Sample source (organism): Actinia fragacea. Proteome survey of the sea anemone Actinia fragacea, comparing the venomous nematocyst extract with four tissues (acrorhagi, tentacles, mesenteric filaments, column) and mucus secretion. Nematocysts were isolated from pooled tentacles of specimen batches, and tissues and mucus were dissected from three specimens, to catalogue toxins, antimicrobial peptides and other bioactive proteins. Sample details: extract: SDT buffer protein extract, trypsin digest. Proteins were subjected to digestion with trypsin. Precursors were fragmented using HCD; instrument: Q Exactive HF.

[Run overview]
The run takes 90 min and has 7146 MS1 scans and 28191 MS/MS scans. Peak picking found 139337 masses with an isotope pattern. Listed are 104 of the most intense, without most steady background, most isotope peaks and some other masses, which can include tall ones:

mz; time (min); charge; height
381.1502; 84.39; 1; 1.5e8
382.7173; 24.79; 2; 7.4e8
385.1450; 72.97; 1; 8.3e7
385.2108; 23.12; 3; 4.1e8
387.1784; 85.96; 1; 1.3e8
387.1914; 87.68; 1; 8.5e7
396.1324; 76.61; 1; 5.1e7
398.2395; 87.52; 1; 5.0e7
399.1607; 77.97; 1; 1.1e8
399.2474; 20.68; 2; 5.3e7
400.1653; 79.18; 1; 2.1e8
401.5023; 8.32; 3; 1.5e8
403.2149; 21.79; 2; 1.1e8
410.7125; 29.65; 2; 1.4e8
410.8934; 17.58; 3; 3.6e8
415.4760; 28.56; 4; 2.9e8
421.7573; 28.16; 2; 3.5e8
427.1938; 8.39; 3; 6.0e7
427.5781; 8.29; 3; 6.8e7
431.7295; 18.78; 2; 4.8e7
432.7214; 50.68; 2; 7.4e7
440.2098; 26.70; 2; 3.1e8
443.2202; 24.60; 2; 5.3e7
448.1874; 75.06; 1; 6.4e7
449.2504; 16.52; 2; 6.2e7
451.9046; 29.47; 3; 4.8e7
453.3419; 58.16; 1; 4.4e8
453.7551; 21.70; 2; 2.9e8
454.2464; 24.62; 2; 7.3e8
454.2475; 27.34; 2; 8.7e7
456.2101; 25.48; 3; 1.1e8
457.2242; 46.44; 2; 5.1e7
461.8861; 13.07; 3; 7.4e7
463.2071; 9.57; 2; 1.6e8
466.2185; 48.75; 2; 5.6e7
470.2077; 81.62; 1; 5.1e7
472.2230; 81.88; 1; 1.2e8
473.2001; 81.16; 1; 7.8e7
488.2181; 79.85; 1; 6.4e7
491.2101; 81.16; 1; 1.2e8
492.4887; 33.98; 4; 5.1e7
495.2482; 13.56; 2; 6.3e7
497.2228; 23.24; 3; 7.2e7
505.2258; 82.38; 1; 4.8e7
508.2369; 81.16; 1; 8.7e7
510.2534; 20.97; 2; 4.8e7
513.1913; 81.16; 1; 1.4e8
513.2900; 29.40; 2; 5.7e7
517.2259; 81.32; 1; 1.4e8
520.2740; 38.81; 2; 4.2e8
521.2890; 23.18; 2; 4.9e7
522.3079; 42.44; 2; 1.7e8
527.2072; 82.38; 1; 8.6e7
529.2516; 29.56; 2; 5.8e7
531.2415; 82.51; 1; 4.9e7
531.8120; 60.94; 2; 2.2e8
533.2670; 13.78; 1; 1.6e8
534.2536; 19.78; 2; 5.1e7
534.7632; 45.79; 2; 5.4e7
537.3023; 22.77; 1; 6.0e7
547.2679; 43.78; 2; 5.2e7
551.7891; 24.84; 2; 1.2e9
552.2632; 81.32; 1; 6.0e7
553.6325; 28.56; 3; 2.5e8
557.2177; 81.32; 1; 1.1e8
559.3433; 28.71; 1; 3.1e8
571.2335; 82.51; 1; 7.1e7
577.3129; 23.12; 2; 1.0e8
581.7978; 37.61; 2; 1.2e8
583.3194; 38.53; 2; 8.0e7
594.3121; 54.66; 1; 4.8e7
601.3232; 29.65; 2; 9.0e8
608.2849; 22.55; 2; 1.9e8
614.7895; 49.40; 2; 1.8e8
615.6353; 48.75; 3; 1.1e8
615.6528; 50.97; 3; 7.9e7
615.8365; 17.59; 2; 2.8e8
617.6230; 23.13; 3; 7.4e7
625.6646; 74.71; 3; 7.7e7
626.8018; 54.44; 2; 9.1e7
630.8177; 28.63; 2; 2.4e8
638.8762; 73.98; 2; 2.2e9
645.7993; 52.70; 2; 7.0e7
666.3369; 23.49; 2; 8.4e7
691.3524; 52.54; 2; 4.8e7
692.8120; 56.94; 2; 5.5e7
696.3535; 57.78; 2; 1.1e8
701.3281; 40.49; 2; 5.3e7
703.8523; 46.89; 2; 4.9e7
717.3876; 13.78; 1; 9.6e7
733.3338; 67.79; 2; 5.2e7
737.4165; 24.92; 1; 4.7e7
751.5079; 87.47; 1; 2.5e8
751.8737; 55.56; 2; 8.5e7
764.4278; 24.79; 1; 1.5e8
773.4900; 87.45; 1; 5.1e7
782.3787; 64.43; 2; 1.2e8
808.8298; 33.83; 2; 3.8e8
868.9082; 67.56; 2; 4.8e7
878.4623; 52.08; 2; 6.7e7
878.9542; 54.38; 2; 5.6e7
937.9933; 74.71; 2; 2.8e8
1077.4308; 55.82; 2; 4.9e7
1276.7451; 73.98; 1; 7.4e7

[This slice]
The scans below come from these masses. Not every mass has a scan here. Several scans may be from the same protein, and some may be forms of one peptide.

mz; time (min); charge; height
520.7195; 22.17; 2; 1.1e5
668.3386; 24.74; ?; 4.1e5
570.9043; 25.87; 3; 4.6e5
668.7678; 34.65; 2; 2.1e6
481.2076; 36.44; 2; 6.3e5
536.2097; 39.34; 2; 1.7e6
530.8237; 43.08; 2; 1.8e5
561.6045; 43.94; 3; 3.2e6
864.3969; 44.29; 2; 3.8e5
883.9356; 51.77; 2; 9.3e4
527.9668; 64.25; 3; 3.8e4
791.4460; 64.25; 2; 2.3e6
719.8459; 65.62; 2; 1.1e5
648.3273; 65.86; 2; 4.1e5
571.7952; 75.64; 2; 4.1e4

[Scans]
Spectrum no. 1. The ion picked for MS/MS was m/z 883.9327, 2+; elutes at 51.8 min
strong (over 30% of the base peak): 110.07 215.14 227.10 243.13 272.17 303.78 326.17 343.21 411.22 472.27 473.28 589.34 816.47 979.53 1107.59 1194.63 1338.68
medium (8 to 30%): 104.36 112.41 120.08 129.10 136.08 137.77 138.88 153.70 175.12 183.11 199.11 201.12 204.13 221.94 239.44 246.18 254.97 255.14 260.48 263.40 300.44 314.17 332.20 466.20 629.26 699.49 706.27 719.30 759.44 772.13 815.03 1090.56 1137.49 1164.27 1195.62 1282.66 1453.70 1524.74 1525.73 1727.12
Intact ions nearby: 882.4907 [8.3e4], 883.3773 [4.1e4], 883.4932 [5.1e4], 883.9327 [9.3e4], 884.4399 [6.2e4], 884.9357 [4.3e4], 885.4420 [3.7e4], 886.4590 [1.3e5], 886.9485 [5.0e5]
Sequences that fit:
1. IEADGSSQYGGIFVAPR (90%)
From: Uncharacterized protein LOC116286609 (LOC116286609, A0A6P8H8E7, Actinia tenebrosa)
Fragment matches:
- 816.47: y8
- 979.53: y9
- 343.21: y3
- 1194.63: y11
- 243.13: b2
- 1338.68: y13
- 272.17: y2
- 589.34: y5
- 1107.59: y10
- 215.14: a2
- 136.08: imm. Y
- 1453.70: y14
- 1524.74: y15
- 175.12: y1
- 314.17: b3
- 759.44: y7
- 120.08: imm. F
- 1090.56: y10-NH3
- 255.14: y2-NH3

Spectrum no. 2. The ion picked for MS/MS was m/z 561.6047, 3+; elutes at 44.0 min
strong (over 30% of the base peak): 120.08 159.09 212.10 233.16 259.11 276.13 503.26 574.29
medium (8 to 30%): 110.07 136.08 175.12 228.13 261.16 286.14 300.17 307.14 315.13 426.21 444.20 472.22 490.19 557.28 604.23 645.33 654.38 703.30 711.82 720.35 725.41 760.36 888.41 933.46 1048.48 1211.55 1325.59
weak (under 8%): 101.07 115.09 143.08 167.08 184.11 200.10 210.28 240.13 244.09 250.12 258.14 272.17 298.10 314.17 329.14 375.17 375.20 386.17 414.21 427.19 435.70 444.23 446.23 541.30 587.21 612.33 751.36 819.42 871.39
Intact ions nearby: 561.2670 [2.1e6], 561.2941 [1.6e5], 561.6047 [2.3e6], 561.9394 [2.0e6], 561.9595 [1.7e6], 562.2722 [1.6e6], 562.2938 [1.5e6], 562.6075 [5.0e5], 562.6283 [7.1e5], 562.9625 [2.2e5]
Sequences that fit:
1. FLPNYDNVYLHC(cam)K (99%)
From: ZP domain-containing protein-like (LOC116301744, A0A6P8IIX3, Actinia tenebrosa)
Fragment matches:
- 120.08: imm. F
- 233.16: a2
- 720.35: y5
- 307.14: y2
- 136.08: imm. Y
- 557.28: y4
- 711.82: y11^2
- 703.30: internal PNYDNV
- 1211.55: y9
- 261.16: b2
- 1048.48: y8
- 933.46: y7
- 604.23: internal PNYDN
- 490.19: internal PNYD
- 1325.59: y10
- 110.07: imm. H
- 329.14: internal DNV
- 375.17: internal PNY
- 414.21: internal YLH
- 819.42: y6

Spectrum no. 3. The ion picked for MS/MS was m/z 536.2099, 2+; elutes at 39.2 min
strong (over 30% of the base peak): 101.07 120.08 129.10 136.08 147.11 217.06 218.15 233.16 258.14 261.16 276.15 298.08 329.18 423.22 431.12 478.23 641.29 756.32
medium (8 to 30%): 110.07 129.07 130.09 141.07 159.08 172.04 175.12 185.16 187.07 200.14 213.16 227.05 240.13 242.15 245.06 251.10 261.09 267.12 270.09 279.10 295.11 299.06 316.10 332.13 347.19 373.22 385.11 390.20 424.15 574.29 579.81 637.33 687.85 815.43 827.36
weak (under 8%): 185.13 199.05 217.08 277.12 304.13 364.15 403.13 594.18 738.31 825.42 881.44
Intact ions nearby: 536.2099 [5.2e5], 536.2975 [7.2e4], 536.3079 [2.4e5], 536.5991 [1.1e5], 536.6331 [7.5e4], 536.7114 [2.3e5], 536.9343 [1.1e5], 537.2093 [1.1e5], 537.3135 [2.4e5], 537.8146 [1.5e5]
Sequences that fit:
1. C(pyrocam)TADYMEAK (75%)
2. other (25%)
From: ZP domain-containing protein-like (LOC116301744, A0A6P8IIX3, Actinia tenebrosa), if the peptide is right
Fragment matches:
- 147.11: y1
- 641.29: y5
- 218.15: y2
- 136.08: imm. Y
- 129.10: y1-H2O
- 756.32: y6
- 298.08: b3-H2O
- 478.23: y4
- 217.06: a2
- 431.12: b4
- 329.18: y3-H2O
- 347.19: y3
- 130.09: y1-NH3
- 316.10: b3
- 827.36: y7
- 187.07: internal AD
- 245.06: b2
- 279.10: internal DY
- 251.10: internal DY-CO
- 261.09: internal ME
- 200.14: y2-H2O
- 295.11: internal YM
- 267.12: internal YM-CO
- 227.05: b2-H2O
- 332.13: internal MEA
- 159.08: internal AD-CO
- 424.15: internal YME
- 403.13: a4
- 594.18: b5
- 738.31: y6-H2O

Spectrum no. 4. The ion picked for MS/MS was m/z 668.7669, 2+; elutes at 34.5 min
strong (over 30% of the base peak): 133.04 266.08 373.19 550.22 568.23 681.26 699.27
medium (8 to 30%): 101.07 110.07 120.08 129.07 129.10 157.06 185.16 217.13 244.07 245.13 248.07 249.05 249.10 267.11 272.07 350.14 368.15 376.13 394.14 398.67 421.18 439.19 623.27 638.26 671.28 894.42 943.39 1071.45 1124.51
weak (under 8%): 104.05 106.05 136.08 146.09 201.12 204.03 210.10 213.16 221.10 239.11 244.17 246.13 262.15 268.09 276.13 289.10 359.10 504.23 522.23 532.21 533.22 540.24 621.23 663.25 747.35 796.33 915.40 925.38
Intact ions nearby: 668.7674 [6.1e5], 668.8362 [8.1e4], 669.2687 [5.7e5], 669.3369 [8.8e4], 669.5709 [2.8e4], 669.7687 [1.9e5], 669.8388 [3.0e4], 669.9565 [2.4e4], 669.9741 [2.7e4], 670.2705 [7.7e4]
Sequences that fit:
1. EHTAEMPFQC(cam)S (99%)
From: ZP domain-containing protein-like (LOC116301744, A0A6P8IIX3, Actinia tenebrosa)
Fragment matches:
- 699.27: b6
- 266.08: y2
- 568.23: b5
- 133.04: imm. C(cam)
- 550.22: b5-H2O
- 373.19: internal PFQ
- 681.26: b6-H2O
- 267.11: b2
- 248.07: y2-H2O
- 638.26: y5
- 943.39: b8
- 101.07: imm. Q
- 376.13: y3-H2O
- 245.13: internal PF
- 1071.45: b9
- 421.18: b4-H2O
- 217.13: internal PF-CO
- 368.15: b3
- 398.67: b7^2
- 350.14: b6^2
- 249.10: b2-H2O
- 439.19: b4
- 394.14: y3
- 120.08: imm. F
- 110.07: imm. H
- 671.28: a6
- 796.33: b7
- 289.10: internal QC(cam)
- 621.23: y5-NH3
- 533.22: internal PFQC(cam)
- 106.05: y1
- 239.11: a2
- 276.13: internal FQ
- 540.24: a5
- 925.38: b8-H2O
- 504.23: internal MPFQ
- 915.40: a8
- 104.05: imm. M

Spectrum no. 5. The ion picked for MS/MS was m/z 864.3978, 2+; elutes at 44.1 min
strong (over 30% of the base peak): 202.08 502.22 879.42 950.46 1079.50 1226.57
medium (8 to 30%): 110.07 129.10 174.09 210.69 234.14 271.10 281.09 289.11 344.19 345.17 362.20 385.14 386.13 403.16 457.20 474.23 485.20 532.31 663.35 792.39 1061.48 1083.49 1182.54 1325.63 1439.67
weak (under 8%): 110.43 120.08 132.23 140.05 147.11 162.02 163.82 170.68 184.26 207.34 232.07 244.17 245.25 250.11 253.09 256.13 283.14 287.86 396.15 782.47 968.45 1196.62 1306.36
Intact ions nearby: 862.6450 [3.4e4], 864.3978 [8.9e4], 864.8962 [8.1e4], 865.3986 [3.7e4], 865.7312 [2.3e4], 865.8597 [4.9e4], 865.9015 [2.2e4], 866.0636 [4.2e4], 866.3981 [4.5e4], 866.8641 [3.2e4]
Sequences that fit:
1. NSSNVFEASEMGIQSK (99%)
From: Microtubule-associated protein Jupiter (LOC116295621, A0A6P8HVG6, Actinia tenebrosa)
Fragment matches:
- 1226.57: y11
- 1079.50: y10
- 202.08: b2
- 950.46: y9
- 879.42: y8
- 502.22: b5
- 663.35: y6
- 532.31: y5
- 403.16: b4
- 362.20: y3
- 385.14: b4-H2O
- 485.20: b5-NH3
- 271.10: b3-H2O
- 1439.67: y13
- 234.14: y2
- 1325.63: y12
- 174.09: a2
- 345.17: y3-NH3
- 386.13: b4-NH3
- 129.10: y1-H2O
- 474.23: a5
- 792.39: y7
- 1061.48: y10-H2O
- 289.11: b3
- 344.19: y3-H2O
- 147.11: y1
- 120.08: imm. F

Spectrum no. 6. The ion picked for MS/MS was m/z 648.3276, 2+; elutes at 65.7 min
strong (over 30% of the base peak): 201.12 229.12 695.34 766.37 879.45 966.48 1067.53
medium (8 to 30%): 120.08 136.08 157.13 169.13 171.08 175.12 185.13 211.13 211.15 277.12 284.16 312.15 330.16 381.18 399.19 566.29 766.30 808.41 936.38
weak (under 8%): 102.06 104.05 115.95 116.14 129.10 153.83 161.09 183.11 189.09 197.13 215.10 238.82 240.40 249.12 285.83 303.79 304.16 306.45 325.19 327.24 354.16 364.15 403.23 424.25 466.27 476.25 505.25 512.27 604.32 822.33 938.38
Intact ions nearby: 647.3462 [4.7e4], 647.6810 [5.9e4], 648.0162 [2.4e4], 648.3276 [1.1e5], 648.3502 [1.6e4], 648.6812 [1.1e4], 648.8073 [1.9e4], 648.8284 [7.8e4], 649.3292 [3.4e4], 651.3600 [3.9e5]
Sequences that fit:
1. DLTSLAEYVER (99%)
From: Endoplasmin-like (LOC116304863, A0A6P8IX34, Actinia tenebrosa)
Fragment matches:
- 201.12: a2
- 766.37: y6
- 966.48: y8
- 229.12: b2
- 879.45: y7
- 1067.53: y9
- 695.34: y5
- 175.12: y1
- 566.29: y4
- 399.19: b4-H2O
- 312.15: b3-H2O
- 330.16: b3
- 136.08: imm. Y
- 185.13: internal LA
- 157.13: internal LA-CO
- 171.08: internal TS-H2O
- 189.09: internal TS
- 304.16: y2
- 364.15: internal AEY
- 512.27: b5-H2O
- 403.23: y3
- 161.09: internal TS-CO
- 102.06: imm. E

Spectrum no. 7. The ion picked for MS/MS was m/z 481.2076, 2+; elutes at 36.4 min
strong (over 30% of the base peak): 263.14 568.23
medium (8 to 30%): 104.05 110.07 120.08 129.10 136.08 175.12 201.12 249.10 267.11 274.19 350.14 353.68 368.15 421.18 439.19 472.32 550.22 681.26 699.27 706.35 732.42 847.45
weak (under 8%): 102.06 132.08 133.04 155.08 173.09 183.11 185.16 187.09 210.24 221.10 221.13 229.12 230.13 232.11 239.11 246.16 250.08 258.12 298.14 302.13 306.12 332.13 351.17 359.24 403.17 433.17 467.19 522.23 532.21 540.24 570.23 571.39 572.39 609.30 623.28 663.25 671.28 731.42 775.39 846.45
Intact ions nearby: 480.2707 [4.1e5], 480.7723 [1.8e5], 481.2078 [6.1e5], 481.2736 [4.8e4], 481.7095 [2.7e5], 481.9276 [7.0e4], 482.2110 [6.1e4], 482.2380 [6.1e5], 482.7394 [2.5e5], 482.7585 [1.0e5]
Relative to scan 4, this peptide measures about 375.12 Da lighter. Recurring here: that scan's b2, b3, b4, b5, b6 and b6^2. Moved by the same mass: that scan's y5 to 263.14 (y2 here).
Sequences that fit:
1. EHTAEMPF (95%)
From: ZP domain-containing protein-like (LOC116301744, A0A6P8IIX3, Actinia tenebrosa)
Fragment matches:
- 263.14: y2
- 568.23: b5
- 267.11: b2
- 550.22: b5-H2O
- 699.27: b6
- 104.05: imm. M
- 421.18: b4-H2O
- 368.15: b3
- 681.26: b6-H2O
- 350.14: b6^2
- 110.07: imm. H
- 249.10: b2-H2O
- 120.08: imm. F
- 439.19: b4
- 540.24: a5
- 239.11: a2
- 433.17: internal TAEM
- 173.09: internal TA
- 102.06: a1
- 671.28: a6
- 302.13: internal TAE
- 155.08: internal TA-H2O

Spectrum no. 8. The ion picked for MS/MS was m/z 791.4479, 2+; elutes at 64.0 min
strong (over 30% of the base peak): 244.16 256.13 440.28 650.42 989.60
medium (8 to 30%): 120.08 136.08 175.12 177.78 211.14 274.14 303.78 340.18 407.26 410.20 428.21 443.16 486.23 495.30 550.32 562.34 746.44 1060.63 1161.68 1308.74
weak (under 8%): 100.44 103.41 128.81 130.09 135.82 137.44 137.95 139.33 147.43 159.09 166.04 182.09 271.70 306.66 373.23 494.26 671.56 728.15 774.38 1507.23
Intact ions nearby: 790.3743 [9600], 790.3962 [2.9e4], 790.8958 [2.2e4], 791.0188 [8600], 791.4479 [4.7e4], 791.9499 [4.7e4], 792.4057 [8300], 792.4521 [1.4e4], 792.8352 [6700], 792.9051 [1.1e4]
Sequences that fit:
1. SSVFTAPLEPIPVPK (99%)
From: Microtubule-associated protein Jupiter (LOC116295621, A0A6P8HVG6, Actinia tenebrosa)
Fragment matches:
- 989.60: y9
- 440.28: y4
- 256.13: b3-H2O
- 244.16: y2
- 650.42: y6
- 1161.68: y11
- 120.08: imm. F
- 1060.63: y10
- 211.14: internal PL
- 1308.74: y12
- 274.14: b3
- 550.32: internal PLEPI
- 407.26: internal PIPV
- 495.30: y9^2
- 340.18: internal PLE
- 130.09: y1-NH3

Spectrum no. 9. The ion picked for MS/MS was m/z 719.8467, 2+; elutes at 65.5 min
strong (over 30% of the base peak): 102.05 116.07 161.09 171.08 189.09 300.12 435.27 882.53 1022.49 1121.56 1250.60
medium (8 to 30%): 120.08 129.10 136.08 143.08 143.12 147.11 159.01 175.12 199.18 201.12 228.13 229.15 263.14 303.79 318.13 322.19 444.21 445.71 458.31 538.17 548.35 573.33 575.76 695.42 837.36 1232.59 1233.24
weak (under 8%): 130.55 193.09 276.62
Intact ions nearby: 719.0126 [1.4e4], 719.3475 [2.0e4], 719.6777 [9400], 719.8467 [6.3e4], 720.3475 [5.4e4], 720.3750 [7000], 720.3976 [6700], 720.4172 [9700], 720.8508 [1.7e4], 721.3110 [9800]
Sequences that fit:
1. STEVN(-nh3)DDFIIFR (70%)
2. other (30%)
From: ZP domain-containing protein-like (LOC116301744, A0A6P8IIX3, Actinia tenebrosa), if the peptide is right
Fragment matches:
- 1121.56: y9
- 1022.49: y8
- 171.08: b2-H2O
- 300.12: b3-H2O
- 435.27: y3
- 189.09: b2
- 1250.60: y10
- 161.09: a2
- 102.05: imm. E
- 322.19: y2
- 175.12: y1
- 695.42: y5
- 548.35: y4
- 1232.59: y10-H2O
- 318.13: b3
- 120.08: imm. F

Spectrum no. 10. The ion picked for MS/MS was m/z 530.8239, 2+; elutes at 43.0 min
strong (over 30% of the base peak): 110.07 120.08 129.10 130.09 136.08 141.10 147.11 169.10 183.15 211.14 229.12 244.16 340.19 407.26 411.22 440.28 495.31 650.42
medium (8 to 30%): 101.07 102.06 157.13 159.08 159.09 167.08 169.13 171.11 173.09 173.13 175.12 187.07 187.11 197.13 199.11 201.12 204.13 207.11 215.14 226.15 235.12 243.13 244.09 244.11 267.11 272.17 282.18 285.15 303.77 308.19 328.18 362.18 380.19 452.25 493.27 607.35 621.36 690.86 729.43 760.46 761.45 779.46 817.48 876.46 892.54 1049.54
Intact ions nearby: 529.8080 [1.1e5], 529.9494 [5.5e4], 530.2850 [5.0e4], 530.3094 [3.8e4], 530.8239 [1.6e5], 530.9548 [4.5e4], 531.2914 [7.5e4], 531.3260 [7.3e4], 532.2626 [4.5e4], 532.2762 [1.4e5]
Against scan 8, this peptide measures about 521.25 Da lighter. Shared peaks include scan 8's y2, y4, y6 and y9^2.
Sequences that fit:
1. APLEPIPVPK (99%)
From: Microtubule-associated protein Jupiter (LOC116295621, A0A6P8HVG6, Actinia tenebrosa)
Fragment matches:
- 244.16: y2
- 650.42: y6
- 440.28: y4
- 169.10: b2
- 129.10: y1-H2O
- 141.10: a2
- 147.11: y1
- 340.19: internal PLE
- 495.31: y9^2
- 407.26: internal PIPV
- 130.09: y1-NH3
- 411.22: b4
- 779.46: y7
- 282.18: b3
- 892.54: y8
- 761.45: y7-H2O
- 102.06: imm. E
- 621.36: b6
- 226.15: y2-H2O
- 308.19: internal PIP
- 817.48: b8

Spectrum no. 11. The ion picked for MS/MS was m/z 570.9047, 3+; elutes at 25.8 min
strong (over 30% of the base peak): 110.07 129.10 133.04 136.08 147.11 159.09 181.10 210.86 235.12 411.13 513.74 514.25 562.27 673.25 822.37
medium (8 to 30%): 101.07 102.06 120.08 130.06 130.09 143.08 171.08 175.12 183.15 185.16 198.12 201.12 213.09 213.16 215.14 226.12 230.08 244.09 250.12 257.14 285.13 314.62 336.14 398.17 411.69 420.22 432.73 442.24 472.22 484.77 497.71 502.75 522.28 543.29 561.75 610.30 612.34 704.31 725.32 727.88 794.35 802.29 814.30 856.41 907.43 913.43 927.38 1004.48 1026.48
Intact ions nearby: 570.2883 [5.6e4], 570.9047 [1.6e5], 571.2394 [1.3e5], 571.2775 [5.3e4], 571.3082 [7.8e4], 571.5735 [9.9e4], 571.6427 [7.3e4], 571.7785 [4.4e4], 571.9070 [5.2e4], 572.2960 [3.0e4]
Sequences that fit: not identified

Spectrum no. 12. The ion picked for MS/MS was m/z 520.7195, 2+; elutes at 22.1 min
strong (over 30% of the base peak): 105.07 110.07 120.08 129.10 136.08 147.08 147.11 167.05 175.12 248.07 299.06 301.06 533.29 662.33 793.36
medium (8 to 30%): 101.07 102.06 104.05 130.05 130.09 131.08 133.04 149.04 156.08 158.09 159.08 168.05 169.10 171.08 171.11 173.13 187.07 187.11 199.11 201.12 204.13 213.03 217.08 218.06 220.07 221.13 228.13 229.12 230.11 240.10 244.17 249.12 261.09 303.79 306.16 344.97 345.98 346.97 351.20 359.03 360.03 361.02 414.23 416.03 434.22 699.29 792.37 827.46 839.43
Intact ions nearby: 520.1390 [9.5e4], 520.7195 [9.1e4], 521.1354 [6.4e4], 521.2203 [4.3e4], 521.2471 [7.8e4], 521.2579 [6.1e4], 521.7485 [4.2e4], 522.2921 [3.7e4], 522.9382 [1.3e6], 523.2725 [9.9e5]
Sequences that fit:
1. SC(cam)MEVQMR (99%)
From: Uncharacterized protein LOC116286609 (LOC116286609, A0A6P8H8E7, Actinia tenebrosa)
Fragment matches:
- 793.36: y6
- 662.33: y5
- 248.07: b2
- 533.29: y4
- 175.12: y1
- 101.07: imm. Q
- 102.06: imm. E
- 104.05: imm. M
- 133.04: imm. C(cam)
- 220.07: a2
- 434.22: y3
- 306.16: y2
- 158.09: y1-NH3

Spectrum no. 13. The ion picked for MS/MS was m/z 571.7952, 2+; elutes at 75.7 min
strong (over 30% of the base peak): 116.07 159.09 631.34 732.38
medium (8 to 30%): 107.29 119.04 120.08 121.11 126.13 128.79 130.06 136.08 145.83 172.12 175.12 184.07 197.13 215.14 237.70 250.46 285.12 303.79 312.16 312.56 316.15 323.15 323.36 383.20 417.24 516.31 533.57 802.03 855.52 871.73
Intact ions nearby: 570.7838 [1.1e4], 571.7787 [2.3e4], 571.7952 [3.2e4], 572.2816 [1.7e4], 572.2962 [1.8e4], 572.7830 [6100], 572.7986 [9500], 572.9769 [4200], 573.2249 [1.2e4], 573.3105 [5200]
Sequences that fit:
1. (pyro)-QWITDVLER (99%)
From: CCR4-NOT transcription complex subunit 3 (LOC116302054, A0A6P8IJM8, Actinia tenebrosa)
Fragment matches:
- 732.38: y6
- 159.09: imm. W
- 631.34: y5
- 417.24: y3
- 516.31: y4
- 175.12: y1
- 383.20: a3
- 316.15: internal TDV

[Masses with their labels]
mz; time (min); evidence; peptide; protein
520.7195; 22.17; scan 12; SC(cam)MEVQMR; Uncharacterized protein LOC116286609 (A0A6P8H8E7)
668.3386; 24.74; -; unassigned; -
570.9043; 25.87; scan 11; unassigned; -
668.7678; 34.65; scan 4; EHTAEMPFQC(cam)S; ZP domain-containing protein-like (A0A6P8IIX3)
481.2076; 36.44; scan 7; EHTAEMPF; ZP domain-containing protein-like (A0A6P8IIX3)
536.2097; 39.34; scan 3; C(pyrocam)TADYMEAK (uncertain); ZP domain-containing protein-like (A0A6P8IIX3), if the peptide is right
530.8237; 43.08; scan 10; APLEPIPVPK; Microtubule-associated protein Jupiter (A0A6P8HVG6)
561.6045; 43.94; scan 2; FLPNYDNVYLHC(cam)K; ZP domain-containing protein-like (A0A6P8IIX3)
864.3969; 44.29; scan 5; NSSNVFEASEMGIQSK; Microtubule-associated protein Jupiter (A0A6P8HVG6)
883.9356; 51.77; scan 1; IEADGSSQYGGIFVAPR; Uncharacterized protein LOC116286609 (A0A6P8H8E7)
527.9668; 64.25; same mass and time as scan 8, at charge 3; SSVFTAPLEPIPVPK; Microtubule-associated protein Jupiter (A0A6P8HVG6)
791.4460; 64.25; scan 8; SSVFTAPLEPIPVPK; Microtubule-associated protein Jupiter (A0A6P8HVG6)
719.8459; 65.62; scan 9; STEVN(-nh3)DDFIIFR (uncertain); ZP domain-containing protein-like (A0A6P8IIX3), if the peptide is right
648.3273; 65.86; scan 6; DLTSLAEYVER; Endoplasmin-like (A0A6P8IX34)
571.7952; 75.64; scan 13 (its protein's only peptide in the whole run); (pyro)-QWITDVLER; CCR4-NOT transcription complex subunit 3 (A0A6P8IJM8) (rests on one peptide)

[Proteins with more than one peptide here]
- Scans 1 and 12: 2 peptides of Uncharacterized protein LOC116286609 (LOC116286609, A0A6P8H8E7, Actinia tenebrosa). These scans cover residues 851-858 and 947-963 of its 1468 residues.
- Scans 2, 4 and 7: 3 peptides of ZP domain-containing protein-like (LOC116301744, A0A6P8IIX3, Actinia tenebrosa). These scans cover residues 128-138 and 259-271 of its 379 residues. Scans 3 and 9 may belong here too.
- Scans 5, 8 and 10: 3 peptides of Microtubule-associated protein Jupiter (LOC116295621, A0A6P8HVG6, Actinia tenebrosa). These scans cover residues 51-66 and 79-93 of its 134 residues.